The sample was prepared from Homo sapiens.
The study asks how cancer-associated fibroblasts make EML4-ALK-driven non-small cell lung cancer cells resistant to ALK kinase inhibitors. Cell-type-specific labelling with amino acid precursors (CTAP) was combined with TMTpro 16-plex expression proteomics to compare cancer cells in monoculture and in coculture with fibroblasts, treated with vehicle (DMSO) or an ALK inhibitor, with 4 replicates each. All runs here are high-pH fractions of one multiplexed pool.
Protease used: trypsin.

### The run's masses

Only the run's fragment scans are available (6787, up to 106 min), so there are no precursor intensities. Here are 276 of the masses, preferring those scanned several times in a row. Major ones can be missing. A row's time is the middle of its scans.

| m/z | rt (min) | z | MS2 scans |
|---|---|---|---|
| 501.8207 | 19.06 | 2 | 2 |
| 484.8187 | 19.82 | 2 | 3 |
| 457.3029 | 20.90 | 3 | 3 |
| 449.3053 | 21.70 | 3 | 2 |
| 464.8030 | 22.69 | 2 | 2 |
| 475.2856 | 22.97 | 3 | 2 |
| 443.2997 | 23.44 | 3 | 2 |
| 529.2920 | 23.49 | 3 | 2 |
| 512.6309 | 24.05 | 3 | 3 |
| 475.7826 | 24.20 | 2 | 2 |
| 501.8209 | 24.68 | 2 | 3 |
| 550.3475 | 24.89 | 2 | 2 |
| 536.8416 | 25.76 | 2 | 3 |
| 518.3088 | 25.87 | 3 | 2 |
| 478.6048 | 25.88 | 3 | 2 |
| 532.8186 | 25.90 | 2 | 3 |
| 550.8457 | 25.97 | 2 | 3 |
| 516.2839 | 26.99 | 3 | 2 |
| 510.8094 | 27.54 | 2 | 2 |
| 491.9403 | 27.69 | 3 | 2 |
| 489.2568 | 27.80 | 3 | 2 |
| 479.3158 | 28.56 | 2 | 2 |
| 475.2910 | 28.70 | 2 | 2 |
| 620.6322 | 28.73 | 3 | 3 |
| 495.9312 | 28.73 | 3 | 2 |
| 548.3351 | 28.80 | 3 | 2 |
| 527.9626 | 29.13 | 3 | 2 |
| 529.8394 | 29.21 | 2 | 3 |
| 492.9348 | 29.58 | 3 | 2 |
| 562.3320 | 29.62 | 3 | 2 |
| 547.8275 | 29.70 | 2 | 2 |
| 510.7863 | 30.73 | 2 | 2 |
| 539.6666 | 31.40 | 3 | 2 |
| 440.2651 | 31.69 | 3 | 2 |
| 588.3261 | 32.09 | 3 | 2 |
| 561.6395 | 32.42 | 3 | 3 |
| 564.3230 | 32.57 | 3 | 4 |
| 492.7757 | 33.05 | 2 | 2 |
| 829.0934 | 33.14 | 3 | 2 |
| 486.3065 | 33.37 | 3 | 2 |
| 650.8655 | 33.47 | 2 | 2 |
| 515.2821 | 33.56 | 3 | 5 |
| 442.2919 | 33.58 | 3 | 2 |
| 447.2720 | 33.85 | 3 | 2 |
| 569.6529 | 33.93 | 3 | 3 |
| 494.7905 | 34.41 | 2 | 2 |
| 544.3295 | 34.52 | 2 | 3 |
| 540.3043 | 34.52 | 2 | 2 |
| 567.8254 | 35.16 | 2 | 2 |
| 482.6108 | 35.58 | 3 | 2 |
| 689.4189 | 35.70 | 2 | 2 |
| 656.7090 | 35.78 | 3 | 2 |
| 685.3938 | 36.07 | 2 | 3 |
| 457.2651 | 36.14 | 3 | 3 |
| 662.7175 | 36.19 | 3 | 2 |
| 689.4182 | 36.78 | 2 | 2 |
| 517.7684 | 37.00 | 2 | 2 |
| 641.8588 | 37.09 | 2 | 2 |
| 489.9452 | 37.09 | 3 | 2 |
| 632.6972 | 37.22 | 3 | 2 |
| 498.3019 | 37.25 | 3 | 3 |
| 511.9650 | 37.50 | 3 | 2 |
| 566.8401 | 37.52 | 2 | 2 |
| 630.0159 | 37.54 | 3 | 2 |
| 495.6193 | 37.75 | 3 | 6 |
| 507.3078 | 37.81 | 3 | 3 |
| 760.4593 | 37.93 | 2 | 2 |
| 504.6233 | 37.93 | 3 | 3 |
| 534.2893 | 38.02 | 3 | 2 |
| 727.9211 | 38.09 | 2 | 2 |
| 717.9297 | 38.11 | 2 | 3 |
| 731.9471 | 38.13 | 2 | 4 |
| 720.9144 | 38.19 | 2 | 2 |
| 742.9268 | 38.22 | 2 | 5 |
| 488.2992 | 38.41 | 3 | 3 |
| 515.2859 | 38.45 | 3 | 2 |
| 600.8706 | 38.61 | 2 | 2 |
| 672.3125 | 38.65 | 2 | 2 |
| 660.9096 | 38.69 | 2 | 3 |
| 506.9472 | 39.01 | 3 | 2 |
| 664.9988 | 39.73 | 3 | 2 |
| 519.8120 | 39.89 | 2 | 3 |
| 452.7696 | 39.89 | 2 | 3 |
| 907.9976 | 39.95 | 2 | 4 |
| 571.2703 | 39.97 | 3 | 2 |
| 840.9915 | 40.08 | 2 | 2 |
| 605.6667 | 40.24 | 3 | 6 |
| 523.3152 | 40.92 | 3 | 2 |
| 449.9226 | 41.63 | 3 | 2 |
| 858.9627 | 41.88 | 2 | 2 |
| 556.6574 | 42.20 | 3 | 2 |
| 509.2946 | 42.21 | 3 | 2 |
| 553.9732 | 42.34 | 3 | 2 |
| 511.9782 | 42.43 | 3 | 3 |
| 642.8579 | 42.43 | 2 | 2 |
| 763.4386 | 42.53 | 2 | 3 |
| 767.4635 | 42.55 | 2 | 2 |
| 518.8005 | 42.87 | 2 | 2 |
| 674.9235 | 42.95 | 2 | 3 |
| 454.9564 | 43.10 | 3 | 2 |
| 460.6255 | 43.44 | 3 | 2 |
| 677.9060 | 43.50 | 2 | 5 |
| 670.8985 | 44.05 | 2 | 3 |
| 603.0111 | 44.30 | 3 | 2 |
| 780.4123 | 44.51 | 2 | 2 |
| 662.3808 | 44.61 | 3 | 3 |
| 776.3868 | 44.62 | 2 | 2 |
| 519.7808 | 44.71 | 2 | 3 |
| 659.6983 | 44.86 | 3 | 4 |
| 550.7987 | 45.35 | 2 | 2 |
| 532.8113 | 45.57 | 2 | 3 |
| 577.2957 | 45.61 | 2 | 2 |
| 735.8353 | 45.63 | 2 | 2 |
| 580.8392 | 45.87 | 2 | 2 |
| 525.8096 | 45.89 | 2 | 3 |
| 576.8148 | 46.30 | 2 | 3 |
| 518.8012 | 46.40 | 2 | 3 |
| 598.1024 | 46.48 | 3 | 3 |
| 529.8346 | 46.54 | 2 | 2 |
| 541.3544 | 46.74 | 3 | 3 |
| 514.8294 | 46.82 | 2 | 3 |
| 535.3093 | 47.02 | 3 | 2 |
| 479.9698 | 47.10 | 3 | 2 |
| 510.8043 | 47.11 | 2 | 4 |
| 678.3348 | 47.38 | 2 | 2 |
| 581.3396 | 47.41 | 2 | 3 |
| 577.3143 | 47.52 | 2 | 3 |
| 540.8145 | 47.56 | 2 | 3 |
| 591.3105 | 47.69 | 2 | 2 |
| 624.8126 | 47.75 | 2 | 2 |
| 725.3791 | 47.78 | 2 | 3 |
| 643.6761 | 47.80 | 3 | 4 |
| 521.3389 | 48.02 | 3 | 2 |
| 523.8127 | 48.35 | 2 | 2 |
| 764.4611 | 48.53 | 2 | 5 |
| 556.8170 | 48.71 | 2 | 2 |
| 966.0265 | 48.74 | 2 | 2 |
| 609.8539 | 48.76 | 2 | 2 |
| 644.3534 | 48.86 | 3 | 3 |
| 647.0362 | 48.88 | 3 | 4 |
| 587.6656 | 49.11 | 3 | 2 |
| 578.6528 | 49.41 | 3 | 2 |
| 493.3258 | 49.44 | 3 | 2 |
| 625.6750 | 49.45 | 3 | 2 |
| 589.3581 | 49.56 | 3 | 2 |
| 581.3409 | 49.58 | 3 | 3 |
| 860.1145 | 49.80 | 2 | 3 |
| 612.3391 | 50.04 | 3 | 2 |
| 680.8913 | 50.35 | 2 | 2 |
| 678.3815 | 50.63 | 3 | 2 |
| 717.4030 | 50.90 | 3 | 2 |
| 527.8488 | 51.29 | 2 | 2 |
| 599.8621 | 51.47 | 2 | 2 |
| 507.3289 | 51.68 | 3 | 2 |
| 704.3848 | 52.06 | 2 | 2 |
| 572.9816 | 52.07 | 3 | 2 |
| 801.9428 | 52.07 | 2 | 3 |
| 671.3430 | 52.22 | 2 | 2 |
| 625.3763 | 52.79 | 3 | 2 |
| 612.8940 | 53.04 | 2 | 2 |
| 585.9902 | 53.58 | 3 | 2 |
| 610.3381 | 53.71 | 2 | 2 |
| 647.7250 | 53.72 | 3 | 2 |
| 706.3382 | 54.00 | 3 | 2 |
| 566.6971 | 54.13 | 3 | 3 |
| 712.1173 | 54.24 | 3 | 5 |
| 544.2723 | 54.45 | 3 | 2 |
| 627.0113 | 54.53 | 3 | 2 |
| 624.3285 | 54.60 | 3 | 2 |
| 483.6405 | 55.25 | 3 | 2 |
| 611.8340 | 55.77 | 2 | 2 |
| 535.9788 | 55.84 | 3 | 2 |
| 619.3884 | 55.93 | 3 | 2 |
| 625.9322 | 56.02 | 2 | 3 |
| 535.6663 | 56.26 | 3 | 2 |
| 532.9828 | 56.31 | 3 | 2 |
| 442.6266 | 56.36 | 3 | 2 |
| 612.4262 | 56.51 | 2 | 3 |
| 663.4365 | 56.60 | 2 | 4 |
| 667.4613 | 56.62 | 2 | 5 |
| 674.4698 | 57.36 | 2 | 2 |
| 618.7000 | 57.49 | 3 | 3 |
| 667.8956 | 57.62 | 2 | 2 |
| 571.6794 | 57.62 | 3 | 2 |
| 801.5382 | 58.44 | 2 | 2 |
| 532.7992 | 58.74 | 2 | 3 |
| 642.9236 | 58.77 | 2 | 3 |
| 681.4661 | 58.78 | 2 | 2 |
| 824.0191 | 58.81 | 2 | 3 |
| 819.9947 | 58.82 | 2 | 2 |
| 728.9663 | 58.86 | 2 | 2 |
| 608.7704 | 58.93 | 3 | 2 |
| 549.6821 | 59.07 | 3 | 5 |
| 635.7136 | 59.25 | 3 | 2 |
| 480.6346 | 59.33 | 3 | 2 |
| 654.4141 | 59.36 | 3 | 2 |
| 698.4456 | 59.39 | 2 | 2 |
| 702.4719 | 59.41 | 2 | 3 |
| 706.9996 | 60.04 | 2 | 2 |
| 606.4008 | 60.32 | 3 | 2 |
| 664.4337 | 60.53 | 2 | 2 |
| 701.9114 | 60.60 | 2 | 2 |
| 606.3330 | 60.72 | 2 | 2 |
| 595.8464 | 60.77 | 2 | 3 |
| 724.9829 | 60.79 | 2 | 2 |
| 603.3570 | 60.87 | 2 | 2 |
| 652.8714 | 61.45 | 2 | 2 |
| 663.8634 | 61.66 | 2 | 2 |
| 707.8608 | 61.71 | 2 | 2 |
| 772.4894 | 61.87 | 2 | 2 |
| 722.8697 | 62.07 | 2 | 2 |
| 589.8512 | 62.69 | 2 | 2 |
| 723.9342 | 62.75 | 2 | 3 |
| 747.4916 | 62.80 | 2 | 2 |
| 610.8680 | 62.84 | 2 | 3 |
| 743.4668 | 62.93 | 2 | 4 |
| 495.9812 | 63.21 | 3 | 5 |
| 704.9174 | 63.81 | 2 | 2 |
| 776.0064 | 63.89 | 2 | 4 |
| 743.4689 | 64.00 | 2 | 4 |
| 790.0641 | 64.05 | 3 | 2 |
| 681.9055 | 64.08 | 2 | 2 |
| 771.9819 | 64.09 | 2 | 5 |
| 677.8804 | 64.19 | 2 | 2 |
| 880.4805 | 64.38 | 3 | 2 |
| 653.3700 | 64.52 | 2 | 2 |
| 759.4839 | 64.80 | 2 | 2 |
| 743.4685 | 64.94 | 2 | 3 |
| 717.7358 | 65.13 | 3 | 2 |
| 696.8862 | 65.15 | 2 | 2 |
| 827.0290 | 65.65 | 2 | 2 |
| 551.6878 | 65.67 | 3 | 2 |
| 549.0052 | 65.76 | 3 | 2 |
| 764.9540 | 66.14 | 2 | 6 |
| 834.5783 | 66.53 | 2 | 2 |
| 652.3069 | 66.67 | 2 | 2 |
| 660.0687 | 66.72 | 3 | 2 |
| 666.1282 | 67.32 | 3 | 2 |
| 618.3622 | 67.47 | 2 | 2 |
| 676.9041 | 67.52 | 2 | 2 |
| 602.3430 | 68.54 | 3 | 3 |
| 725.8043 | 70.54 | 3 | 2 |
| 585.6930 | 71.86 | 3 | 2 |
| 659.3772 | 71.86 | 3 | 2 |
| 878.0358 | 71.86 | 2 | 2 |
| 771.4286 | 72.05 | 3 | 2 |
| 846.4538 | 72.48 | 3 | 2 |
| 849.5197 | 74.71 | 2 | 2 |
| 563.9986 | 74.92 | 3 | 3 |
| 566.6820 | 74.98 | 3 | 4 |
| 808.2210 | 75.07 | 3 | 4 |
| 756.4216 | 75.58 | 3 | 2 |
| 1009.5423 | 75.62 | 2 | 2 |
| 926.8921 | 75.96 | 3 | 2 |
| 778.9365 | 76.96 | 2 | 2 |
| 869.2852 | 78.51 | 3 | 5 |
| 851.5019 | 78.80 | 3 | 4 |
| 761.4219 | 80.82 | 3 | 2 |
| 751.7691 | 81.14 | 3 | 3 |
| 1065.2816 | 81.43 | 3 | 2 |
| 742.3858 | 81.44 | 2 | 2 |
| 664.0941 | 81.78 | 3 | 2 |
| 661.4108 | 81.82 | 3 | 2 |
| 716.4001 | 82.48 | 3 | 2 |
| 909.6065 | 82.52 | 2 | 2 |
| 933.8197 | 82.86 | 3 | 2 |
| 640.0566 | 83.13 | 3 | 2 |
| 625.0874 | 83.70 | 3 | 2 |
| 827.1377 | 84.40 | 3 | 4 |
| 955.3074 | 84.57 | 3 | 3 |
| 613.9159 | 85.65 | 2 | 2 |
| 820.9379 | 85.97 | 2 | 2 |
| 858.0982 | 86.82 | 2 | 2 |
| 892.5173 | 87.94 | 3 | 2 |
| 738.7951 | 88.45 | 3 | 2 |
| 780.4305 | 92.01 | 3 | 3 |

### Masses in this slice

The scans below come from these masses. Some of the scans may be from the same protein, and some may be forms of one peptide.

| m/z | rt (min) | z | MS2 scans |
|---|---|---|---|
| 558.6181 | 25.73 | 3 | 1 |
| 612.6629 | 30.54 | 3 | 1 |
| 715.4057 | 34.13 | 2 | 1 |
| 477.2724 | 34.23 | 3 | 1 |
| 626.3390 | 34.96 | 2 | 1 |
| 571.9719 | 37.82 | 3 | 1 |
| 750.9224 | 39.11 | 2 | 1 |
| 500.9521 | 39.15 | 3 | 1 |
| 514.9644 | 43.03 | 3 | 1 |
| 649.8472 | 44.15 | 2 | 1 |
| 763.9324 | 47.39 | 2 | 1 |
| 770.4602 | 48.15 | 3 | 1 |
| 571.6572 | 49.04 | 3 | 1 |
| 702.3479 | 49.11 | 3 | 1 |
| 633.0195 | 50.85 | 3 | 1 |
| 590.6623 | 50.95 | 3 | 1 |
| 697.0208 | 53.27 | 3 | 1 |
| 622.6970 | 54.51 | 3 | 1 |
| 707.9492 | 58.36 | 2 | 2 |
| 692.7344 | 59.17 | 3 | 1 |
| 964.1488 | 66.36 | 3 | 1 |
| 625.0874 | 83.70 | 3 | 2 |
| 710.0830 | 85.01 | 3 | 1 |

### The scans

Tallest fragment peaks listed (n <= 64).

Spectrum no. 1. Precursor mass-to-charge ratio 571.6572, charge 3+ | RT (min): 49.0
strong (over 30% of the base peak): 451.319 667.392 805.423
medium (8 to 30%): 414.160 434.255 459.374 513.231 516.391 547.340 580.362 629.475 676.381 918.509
Assignments: 451.319 = y1 +K(tmtpro), 580.362 = y2 +E, 667.392 = y3 +S, 434.255 = b1 +(tmtpro)-E, 547.340 = b2 +L, 676.381 = b3 +E, 805.423 = b4 +E, 918.509 = b5 +I
Putative peptide: (tmtpro)-ELEEIQSEK(tmtpro)
Certainty: almost certain, 99%
Source protein: GRIP and coiled-coil domain-containing protein 2 (GCC2, Q8IWJ2)

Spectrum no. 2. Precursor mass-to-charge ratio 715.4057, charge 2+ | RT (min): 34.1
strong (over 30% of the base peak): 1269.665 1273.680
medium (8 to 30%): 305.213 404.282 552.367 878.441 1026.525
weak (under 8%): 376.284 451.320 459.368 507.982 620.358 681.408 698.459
Assignments: 451.320 = y1 +K(tmtpro), 552.367 = y2 +T, 681.408 = y3 +E, 1026.525 = y6 +SEE, 404.282 = b1 +(tmtpro)-V, 620.358 = b3 +SE, 878.441 = b5 +EE, 376.284 = a1, 305.213 = tag ion
Putative peptide: (tmtpro)-VSEEETK(tmtpro)
Certainty: almost certain, 99%
Source protein: Protein NOXP20 (FAM114A1, Q8IWE2)

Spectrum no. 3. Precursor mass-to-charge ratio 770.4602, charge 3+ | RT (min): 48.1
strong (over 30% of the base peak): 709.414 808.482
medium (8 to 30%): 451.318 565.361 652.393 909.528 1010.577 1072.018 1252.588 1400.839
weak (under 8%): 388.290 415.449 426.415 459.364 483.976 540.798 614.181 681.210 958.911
Assignments: 451.318 = y1 +K(tmtpro), 565.361 = y2 +N, 652.393 = y3 +S, 709.414 = y4 +G, 808.482 = y5 +V, 909.528 = y6 +T, 1010.577 = y7 +T, 1400.839 = b7
Putative peptide: (tmtpro)-K(tmtpro)FTNSLTTVGSNK(tmtpro)
Certainty: almost certain, 99%
Source protein: Protein NOXP20 (FAM114A1, Q8IWE2)

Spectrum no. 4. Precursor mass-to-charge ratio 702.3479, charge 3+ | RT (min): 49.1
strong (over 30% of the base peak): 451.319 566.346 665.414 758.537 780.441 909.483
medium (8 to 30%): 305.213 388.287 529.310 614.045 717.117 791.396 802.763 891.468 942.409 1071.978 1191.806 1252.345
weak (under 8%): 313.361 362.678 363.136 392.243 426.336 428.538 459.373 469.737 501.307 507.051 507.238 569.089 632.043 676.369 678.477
Assignments: 451.319 = y1 +K(tmtpro), 566.346 = y2 +D, 665.414 = y3 +V, 780.441 = y4 +D, 909.483 = y5 +E, 392.243 = b1 +(tmtpro)-S, 529.310 = b2 +H, 676.369 = b3 +F, 791.396 = b4 +D, 469.737 = b5²⁺ +F, 891.468 = y5-H2O, 501.307 = a2, 305.213 = tag ion
Putative peptide: (tmtpro)-SHFDFEEEDVDK(tmtpro)
Certainty: almost certain, 99%
Source protein: Ras GTPase-activating protein 3 (RASA3, Q14644)

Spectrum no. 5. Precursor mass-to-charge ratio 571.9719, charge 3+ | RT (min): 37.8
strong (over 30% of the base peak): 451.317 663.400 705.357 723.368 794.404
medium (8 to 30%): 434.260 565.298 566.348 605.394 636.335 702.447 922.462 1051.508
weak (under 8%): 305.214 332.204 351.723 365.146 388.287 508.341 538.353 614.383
Assignments: 451.317 = y1 +K(tmtpro), 566.348 = y2 +D, 663.400 = y3 +P, 332.204 = y3²⁺, 434.260 = b1 +(tmtpro)-E, 565.298 = b2 +M, 636.335 = b3 +A, 723.368 = b4 +S, 794.404 = b5 +A, 922.462 = b6 +Q, 1051.508 = b7 +E, 705.357 = b4-H2O, 305.214 = tag ion
Putative peptide: (tmtpro)-EMASAQEPDK(tmtpro)
Certainty: almost certain, 99%
Source protein: [F-actin]-monooxygenase MICAL2 (MICAL2, O94851)

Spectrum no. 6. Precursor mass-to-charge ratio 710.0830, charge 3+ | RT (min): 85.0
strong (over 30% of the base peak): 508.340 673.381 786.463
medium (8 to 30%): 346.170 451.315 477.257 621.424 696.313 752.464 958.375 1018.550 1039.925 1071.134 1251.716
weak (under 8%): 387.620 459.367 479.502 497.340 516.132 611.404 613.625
Assignments: 451.315 = y1 +K(tmtpro), 508.340 = y2 +G, 621.424 = y3 +L, 752.464 = y4 +M, 477.257 = b2 +(tmtpro)-GD, 673.381 = b4 +PV, 786.463 = b5 +I, 1018.550 = b7-H2O
Putative peptide: (tmtpro)-GDPVIYSLQVMLGK(tmtpro)
Certainty: almost certain, 99%
Source protein: Fibronectin type-III domain-containing protein 3A (FNDC3A, Q9Y2H6)

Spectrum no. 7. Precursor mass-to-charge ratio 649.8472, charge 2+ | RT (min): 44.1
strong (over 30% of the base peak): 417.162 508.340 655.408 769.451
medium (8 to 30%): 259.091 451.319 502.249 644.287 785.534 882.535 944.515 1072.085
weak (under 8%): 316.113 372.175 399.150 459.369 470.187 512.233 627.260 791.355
Assignments: 451.319 = y1 +K(tmtpro), 508.340 = y2 +G, 655.408 = y3 +F, 769.451 = y4 +N, 882.535 = y5 +I, 417.162 = b4, 644.287 = b6 +IN, 791.355 = b7 +F, 399.150 = b4-H2O, 512.233 = b5-H2O, 627.260 = b6-NH3, 259.091 = int EE, 316.113 = int GEE, 372.175 = int EEI
Putative peptide: TGEEINFGK(tmtpro)
Certainty: almost certain, 99%
Source protein: Double-strand break repair protein MRE11 (MRE11, P49959)

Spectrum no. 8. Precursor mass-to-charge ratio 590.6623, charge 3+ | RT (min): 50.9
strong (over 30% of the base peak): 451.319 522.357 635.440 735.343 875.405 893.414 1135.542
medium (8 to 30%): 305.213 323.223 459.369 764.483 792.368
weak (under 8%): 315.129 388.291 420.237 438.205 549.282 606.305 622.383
Assignments: 451.319 = y1 +K(tmtpro), 522.357 = y2 +A, 635.440 = y3 +L, 764.483 = y4 +E, 420.237 = b1 +(tmtpro)-D, 549.282 = b2 +E, 606.305 = b3 +G, 735.343 = b4 +E, 792.368 = b5 +G, 893.414 = b6 +T, 1135.542 = b8 +LE, 875.405 = b6-H2O, 305.213 = tag ion
Putative peptide: (tmtpro)-DEGEGTLELAK(tmtpro)
Certainty: almost certain, 99%
Source protein: Rho GTPase-activating protein 22 (ARHGAP22, Q7Z5H3)

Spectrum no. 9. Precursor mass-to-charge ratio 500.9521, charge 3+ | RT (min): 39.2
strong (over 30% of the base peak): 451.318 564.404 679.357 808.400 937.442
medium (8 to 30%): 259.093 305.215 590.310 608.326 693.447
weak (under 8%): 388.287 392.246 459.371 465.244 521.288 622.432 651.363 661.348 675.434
Assignments: 451.318 = y1 +K(tmtpro), 564.404 = y2 +L, 693.447 = y3 +E, 392.246 = b1 +(tmtpro)-S, 521.288 = b2 +E, 608.326 = b3 +S, 679.357 = b4 +A, 808.400 = b5 +E, 937.442 = b6 +E, 675.434 = y3-H2O, 590.310 = b3-H2O, 661.348 = b4-H2O, 651.363 = a4, 259.093 = int EE, 305.215 = tag ion
Putative peptide: (tmtpro)-SESAEELK(tmtpro)
Certainty: almost certain, 99%
Source protein: Apolipoprotein L2 (APOL2, Q9BQE5)

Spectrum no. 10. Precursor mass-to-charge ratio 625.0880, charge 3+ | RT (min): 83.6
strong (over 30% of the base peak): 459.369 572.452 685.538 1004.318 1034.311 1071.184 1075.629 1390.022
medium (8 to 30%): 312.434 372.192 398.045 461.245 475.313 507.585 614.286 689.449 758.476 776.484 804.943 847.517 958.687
Assignments: none
Putative peptide: unidentified

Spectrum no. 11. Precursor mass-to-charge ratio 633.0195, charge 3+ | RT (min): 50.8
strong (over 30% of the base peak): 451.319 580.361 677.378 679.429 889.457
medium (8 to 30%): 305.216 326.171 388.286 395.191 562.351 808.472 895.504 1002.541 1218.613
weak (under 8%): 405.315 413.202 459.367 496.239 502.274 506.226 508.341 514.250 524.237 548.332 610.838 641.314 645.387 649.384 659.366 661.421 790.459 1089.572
Assignments: 451.319 = y1 +K(tmtpro), 580.361 = y2 +E, 679.429 = y3 +V, 808.472 = y4 +E, 895.504 = y5 +S, 610.838 = y8²⁺ +PDL, 677.378 = b3 +(ac)-SDK(tmtpro), 889.457 = b5 +PD, 1002.541 = b6 +L, 1089.572 = b7 +S, 1218.613 = b8 +E, 562.351 = y2-H2O, 661.421 = y3-H2O, 790.459 = y4-H2O, 659.366 = b3-H2O, 649.384 = a3, 326.171 = int PDL, 413.202 = int PDLS, 548.332 = int DK(tmtpro), 641.314 = int PDLSEV, 645.387 = int DK(tmtpro)P, 305.216 = tag ion
Putative peptide: (ac)-SDK(tmtpro)PDLSEVEK(tmtpro)
Certainty: almost certain, 99%
Source protein: Thymosin beta-15A (TMSB15A, P0CG34)

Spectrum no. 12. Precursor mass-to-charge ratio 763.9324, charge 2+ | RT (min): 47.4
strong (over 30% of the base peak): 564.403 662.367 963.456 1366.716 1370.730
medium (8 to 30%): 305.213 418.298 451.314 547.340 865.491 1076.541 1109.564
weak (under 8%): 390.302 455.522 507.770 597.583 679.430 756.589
Assignments: 451.314 = y1 +K(tmtpro), 564.403 = y2 +L, 679.430 = y3 +D, 865.491 = y5 +GE, 1109.564 = y7 +ED, 418.298 = b1 +(tmtpro)-I, 547.340 = b2 +E, 662.367 = b3 +D, 963.456 = b6 +GED, 1076.541 = b7 +L, 390.302 = a1, 305.213 = tag ion
Putative peptide: (tmtpro)-IEDGEDLK(tmtpro)
Certainty: almost certain, 99%
Source protein: Unconventional myosin-IXb (MYO9B, Q13459)

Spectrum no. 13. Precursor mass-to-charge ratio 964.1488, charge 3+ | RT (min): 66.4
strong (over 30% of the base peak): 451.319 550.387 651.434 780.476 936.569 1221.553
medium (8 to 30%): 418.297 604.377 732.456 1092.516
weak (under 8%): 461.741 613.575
Assignments: 451.319 = y1 +K(tmtpro), 550.387 = y2 +V, 651.434 = y3 +T, 780.476 = y4 +E, 936.569 = y6 +GV, 418.297 = b1 +(tmtpro)-I, 604.377 = b2 +W, 1092.516 = b6, 1221.553 = b7 +E
Putative peptide: (tmtpro)-IWDEDEESTDTSEIGVETVK(tmtpro)
Certainty: highly likely, 90%
Source protein: Armadillo repeat-containing X-linked protein 1 (ARMCX1, Q9P291)

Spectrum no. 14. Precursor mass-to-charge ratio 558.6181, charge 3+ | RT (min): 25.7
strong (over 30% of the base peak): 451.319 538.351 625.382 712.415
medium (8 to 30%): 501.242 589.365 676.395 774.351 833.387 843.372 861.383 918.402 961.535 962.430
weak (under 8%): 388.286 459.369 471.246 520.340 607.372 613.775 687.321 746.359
Assignments: 451.319 = y1 +K(tmtpro), 538.351 = y2 +S, 625.382 = y3 +S, 712.415 = y4 +S, 501.242 = b4, 687.321 = b5 +W, 774.351 = b6 +S, 861.383 = b7 +S, 962.430 = b8 +T, 520.340 = y2-H2O, 607.372 = y3-H2O, 843.372 = b7-H2O, 746.359 = a6, 833.387 = a7, 471.246 = int QRW
Putative peptide: TDQRWSSTSSSK(tmtpro)
Certainty: almost certain, 99%
Source protein: Double-strand break repair protein MRE11 (MRE11, P49959)

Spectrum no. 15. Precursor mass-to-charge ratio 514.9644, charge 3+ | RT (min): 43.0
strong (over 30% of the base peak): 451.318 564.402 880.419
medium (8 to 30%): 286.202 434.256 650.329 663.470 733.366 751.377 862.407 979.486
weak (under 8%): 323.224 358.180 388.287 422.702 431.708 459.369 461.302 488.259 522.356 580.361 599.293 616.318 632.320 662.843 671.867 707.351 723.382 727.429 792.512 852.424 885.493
Assignments: 451.318 = y1 +K(tmtpro), 564.402 = y2 +L, 663.470 = y3 +V, 792.512 = y4 +E, 434.256 = b1 +(tmtpro)-E, 650.329 = b3 +ES, 751.377 = b4 +T, 880.419 = b5 +E, 979.486 = b6 +V, 632.320 = b3-H2O, 733.366 = b4-H2O, 862.407 = b5-H2O, 723.382 = a4, 852.424 = a5
Putative peptide: (tmtpro)-EESTEVLK(tmtpro)
Certainty: highly likely, 90%
Source protein: Calpastatin (CAST, P20810)

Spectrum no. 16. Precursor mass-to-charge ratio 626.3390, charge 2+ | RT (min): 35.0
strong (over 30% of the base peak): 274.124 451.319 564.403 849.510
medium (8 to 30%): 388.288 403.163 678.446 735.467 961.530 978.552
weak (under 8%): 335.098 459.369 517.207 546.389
Assignments: 451.319 = y1 +K(tmtpro), 564.403 = y2 +L, 678.446 = y3 +N, 735.467 = y4 +G, 849.510 = y5 +N, 978.552 = y6 +E, 274.124 = b2 +C(cam)L, 403.163 = b3 +E, 517.207 = b4 +N, 546.389 = y2-H2O, 961.530 = y6-NH3
Putative peptide: C(cam)LENGNLK(tmtpro)
Certainty: almost certain, 99%
Source protein: Dehydrogenase/reductase SDR family member 7 (DHRS7, Q9Y394)

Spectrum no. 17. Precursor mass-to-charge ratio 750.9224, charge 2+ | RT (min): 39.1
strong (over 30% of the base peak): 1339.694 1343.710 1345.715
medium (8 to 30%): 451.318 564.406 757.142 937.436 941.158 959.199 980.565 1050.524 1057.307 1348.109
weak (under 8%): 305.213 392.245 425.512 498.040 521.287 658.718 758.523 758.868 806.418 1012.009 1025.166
Same neutral mass as scan 9, at another charge and at about the same time. The peaks in common include scan 9's b1, b2, b6, y1 and y2.
Assignments: 451.318 = y1 +K(tmtpro), 564.406 = y2 +L, 392.245 = b1 +(tmtpro)-S, 521.287 = b2 +E, 937.436 = b6, 1050.524 = b7 +L, 305.213 = tag ion
Putative peptide: (tmtpro)-SESAEELK(tmtpro)
Certainty: almost certain, 98%
Source protein: Apolipoprotein L2 (APOL2, Q9BQE5)

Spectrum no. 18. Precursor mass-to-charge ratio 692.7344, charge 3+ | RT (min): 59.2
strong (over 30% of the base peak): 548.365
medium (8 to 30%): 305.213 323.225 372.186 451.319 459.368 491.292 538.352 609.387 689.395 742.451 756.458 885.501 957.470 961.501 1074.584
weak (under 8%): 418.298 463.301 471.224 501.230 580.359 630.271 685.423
Assignments: 451.319 = y1 +K(tmtpro), 548.365 = y2 +P, 685.423 = y3 +H, 742.451 = y4 +G, 491.292 = b1 +(tmtpro)-W, 689.395 = b3 +PT, 961.501 = b6 +SGQ, 1074.584 = b7 +L, 463.301 = a1, 305.213 = tag ion
Putative peptide: (tmtpro)-WPTSGQLFLGHPK(tmtpro)
Certainty: almost certain, 99%
Source protein: Plasma alpha-L-fucosidase (FUCA2, Q9BTY2)

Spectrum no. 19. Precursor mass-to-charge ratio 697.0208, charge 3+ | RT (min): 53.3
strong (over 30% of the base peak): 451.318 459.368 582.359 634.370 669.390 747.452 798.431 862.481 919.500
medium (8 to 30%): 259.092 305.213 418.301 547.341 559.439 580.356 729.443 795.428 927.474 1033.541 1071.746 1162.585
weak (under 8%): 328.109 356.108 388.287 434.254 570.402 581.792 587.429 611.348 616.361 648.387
Assignments: 451.318 = y1 +K(tmtpro), 582.359 = y2 +M, 669.390 = y3 +S, 798.431 = y4 +E, 927.474 = y5 +E, 418.301 = b1 +(tmtpro)-L, 547.341 = b2 +E, 634.370 = b3 +S, 747.452 = b4 +I, 862.481 = b5 +D, 919.500 = b6 +G, 1033.541 = b7 +N, 1162.585 = b8 +E, 616.361 = b3-H2O, 729.443 = b4-H2O, 259.092 = int EE, 305.213 = tag ion
Putative peptide: (tmtpro)-LESIDGNEEESMK(tmtpro)
Certainty: highly likely, 90%
Source protein: Gem-associated protein 5 (GEMIN5, Q8TEQ6)

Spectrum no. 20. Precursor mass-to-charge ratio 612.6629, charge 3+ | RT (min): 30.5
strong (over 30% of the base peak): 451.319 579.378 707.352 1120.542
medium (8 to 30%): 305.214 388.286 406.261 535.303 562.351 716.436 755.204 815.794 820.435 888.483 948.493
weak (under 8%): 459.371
Assignments: 451.319 = y1 +K(tmtpro), 579.378 = y2 +Q, 716.436 = y3 +H, 888.483 = y5 +GD, 406.261 = b1 +(tmtpro)-T, 535.303 = b2 +E, 707.352 = b4 +GD, 820.435 = b5 +L, 948.493 = b6 +Q, 1120.542 = b8 +GD, 562.351 = y2-NH3, 305.214 = tag ion
Putative peptide: (tmtpro)-TEGDLQGDHQK(tmtpro)
Certainty: almost certain, 99%
Source protein: Complex I intermediate-associated protein 30, mitochondrial (NDUFAF1, Q9Y375)

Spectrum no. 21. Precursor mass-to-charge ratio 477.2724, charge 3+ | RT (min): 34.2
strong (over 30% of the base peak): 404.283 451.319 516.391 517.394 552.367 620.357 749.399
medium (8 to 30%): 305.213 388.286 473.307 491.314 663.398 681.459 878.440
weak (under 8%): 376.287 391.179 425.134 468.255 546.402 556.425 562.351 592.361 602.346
Same neutral mass as scan 2, in a different charge state and at about the same time. Shared peaks include that scan's b1, b3, b5, y1 and y2.
Assignments: 451.319 = y1 +K(tmtpro), 552.367 = y2 +T, 404.283 = b1 +(tmtpro)-V, 491.314 = b2 +S, 620.357 = b3 +E, 749.399 = b4 +E, 878.440 = b5 +E, 663.398 = y3-H2O, 473.307 = b2-H2O, 602.346 = b3-H2O, 376.287 = a1, 592.361 = a3, 305.213 = tag ion
Putative peptide: (tmtpro)-VSEEETK(tmtpro)
Certainty: almost certain, 99%
Source protein: Protein NOXP20 (FAM114A1, Q8IWE2)

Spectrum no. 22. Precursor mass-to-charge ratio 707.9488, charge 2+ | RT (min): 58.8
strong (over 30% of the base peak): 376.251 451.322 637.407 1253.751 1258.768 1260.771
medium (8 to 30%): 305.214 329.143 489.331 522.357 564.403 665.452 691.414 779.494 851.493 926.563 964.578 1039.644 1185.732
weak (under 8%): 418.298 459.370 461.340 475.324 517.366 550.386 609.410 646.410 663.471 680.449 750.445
Assignments: 451.322 = y1 +K(tmtpro), 564.403 = y2 +L, 665.452 = y3 +T, 779.494 = y4 +N, 926.563 = y5 +F, 1039.644 = y6 +L, 376.251 = b1 +(tmtpro)-A, 489.331 = b2 +L, 750.445 = b4 +FN, 851.493 = b5 +T, 964.578 = b6 +L, 461.340 = a2, 305.214 = tag ion
Putative peptide: (tmtpro)-ALFNTLK(tmtpro)
Certainty: almost certain, 99%
Source protein: Armadillo repeat-containing X-linked protein 1 (ARMCX1, Q9P291)

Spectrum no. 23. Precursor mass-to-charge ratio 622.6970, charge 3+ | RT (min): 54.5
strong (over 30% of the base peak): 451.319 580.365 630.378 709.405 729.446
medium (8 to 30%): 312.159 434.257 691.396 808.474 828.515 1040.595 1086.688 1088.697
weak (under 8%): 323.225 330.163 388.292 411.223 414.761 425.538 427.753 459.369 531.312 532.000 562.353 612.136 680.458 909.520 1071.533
Assignments: 451.319 = y1 +K(tmtpro), 580.365 = y2 +E, 709.405 = y3 +E, 808.474 = y4 +V, 909.520 = y5 +T, 434.257 = b1 +(tmtpro)-E, 531.312 = b2 +P, 630.378 = b3 +V, 729.446 = b4 +V, 828.515 = b5 +V, 562.353 = y2-H2O, 691.396 = y3-H2O, 1040.595 = b7-H2O
Putative peptide: (tmtpro)-EPVVVETVEEK(tmtpro)
Certainty: almost certain, 99%
Source protein: Large ribosomal subunit protein mL50 (MRPL50, Q8N5N7)

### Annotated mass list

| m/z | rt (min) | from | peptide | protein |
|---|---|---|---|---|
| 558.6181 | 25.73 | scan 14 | TDQRWSSTSSSK(tmtpro) | MRE11 |
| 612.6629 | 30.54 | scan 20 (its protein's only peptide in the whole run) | (tmtpro)-TEGDLQGDHQK(tmtpro) | NDUFAF1 (rests on one peptide) |
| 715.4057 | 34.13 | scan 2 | (tmtpro)-VSEEETK(tmtpro) | FAM114A1 |
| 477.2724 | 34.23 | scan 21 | (tmtpro)-VSEEETK(tmtpro) | FAM114A1 |
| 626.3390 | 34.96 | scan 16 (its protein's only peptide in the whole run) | C(cam)LENGNLK(tmtpro) | DHRS7 (rests on one peptide) |
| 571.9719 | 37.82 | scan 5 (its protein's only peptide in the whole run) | (tmtpro)-EMASAQEPDK(tmtpro) | MICAL2 (rests on one peptide) |
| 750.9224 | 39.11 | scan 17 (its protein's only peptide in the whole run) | (tmtpro)-SESAEELK(tmtpro) | APOL2 (rests on one peptide) |
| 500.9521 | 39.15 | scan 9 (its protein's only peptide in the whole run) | (tmtpro)-SESAEELK(tmtpro) | APOL2 (rests on one peptide) |
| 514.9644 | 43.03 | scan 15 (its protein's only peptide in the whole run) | (tmtpro)-EESTEVLK(tmtpro) | CAST (rests on one peptide) |
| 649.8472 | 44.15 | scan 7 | TGEEINFGK(tmtpro) | MRE11 |
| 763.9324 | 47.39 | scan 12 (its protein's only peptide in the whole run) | (tmtpro)-IEDGEDLK(tmtpro) | MYO9B (rests on one peptide) |
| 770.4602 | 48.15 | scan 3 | (tmtpro)-K(tmtpro)FTNSLTTVGSNK(tmtpro) | FAM114A1 |
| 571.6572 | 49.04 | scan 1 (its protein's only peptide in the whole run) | (tmtpro)-ELEEIQSEK(tmtpro) | GCC2 (rests on one peptide) |
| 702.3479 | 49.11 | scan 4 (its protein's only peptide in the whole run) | (tmtpro)-SHFDFEEEDVDK(tmtpro) | RASA3 (rests on one peptide) |
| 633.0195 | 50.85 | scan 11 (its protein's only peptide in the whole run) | (ac)-SDK(tmtpro)PDLSEVEK(tmtpro) | TMSB15A (rests on one peptide) |
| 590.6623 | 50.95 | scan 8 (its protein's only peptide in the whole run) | (tmtpro)-DEGEGTLELAK(tmtpro) | ARHGAP22 (rests on one peptide) |
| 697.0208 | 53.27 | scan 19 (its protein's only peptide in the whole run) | (tmtpro)-LESIDGNEEESMK(tmtpro) | GEMIN5 (rests on one peptide) |
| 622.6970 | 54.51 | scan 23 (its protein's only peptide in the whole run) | (tmtpro)-EPVVVETVEEK(tmtpro) | MRPL50 (rests on one peptide) |
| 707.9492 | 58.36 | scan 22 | (tmtpro)-ALFNTLK(tmtpro) | ARMCX1 |
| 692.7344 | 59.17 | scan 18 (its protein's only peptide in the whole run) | (tmtpro)-WPTSGQLFLGHPK(tmtpro) | FUCA2 (rests on one peptide) |
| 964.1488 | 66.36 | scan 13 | (tmtpro)-IWDEDEESTDTSEIGVETVK(tmtpro) | ARMCX1 |
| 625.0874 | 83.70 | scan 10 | not assigned | - |
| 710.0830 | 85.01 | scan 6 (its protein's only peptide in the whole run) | (tmtpro)-GDPVIYSLQVMLGK(tmtpro) | FNDC3A (rests on one peptide) |

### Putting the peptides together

- Scans 2, 3 and 21: 2 peptides of Protein NOXP20 (FAM114A1, Q8IWE2). These scans cover residues 410-416 and 503-515 of its 563 residues.
- Scans 7 and 14: 2 peptides of Double-strand break repair protein MRE11 (MRE11, P49959). These scans cover residues 408-416 and 662-673 of its 708 residues.
- Scans 13 and 22: 2 peptides of Armadillo repeat-containing X-linked protein 1 (ARMCX1, Q9P291). These scans cover residues 37-56 and 110-116 of its 453 residues.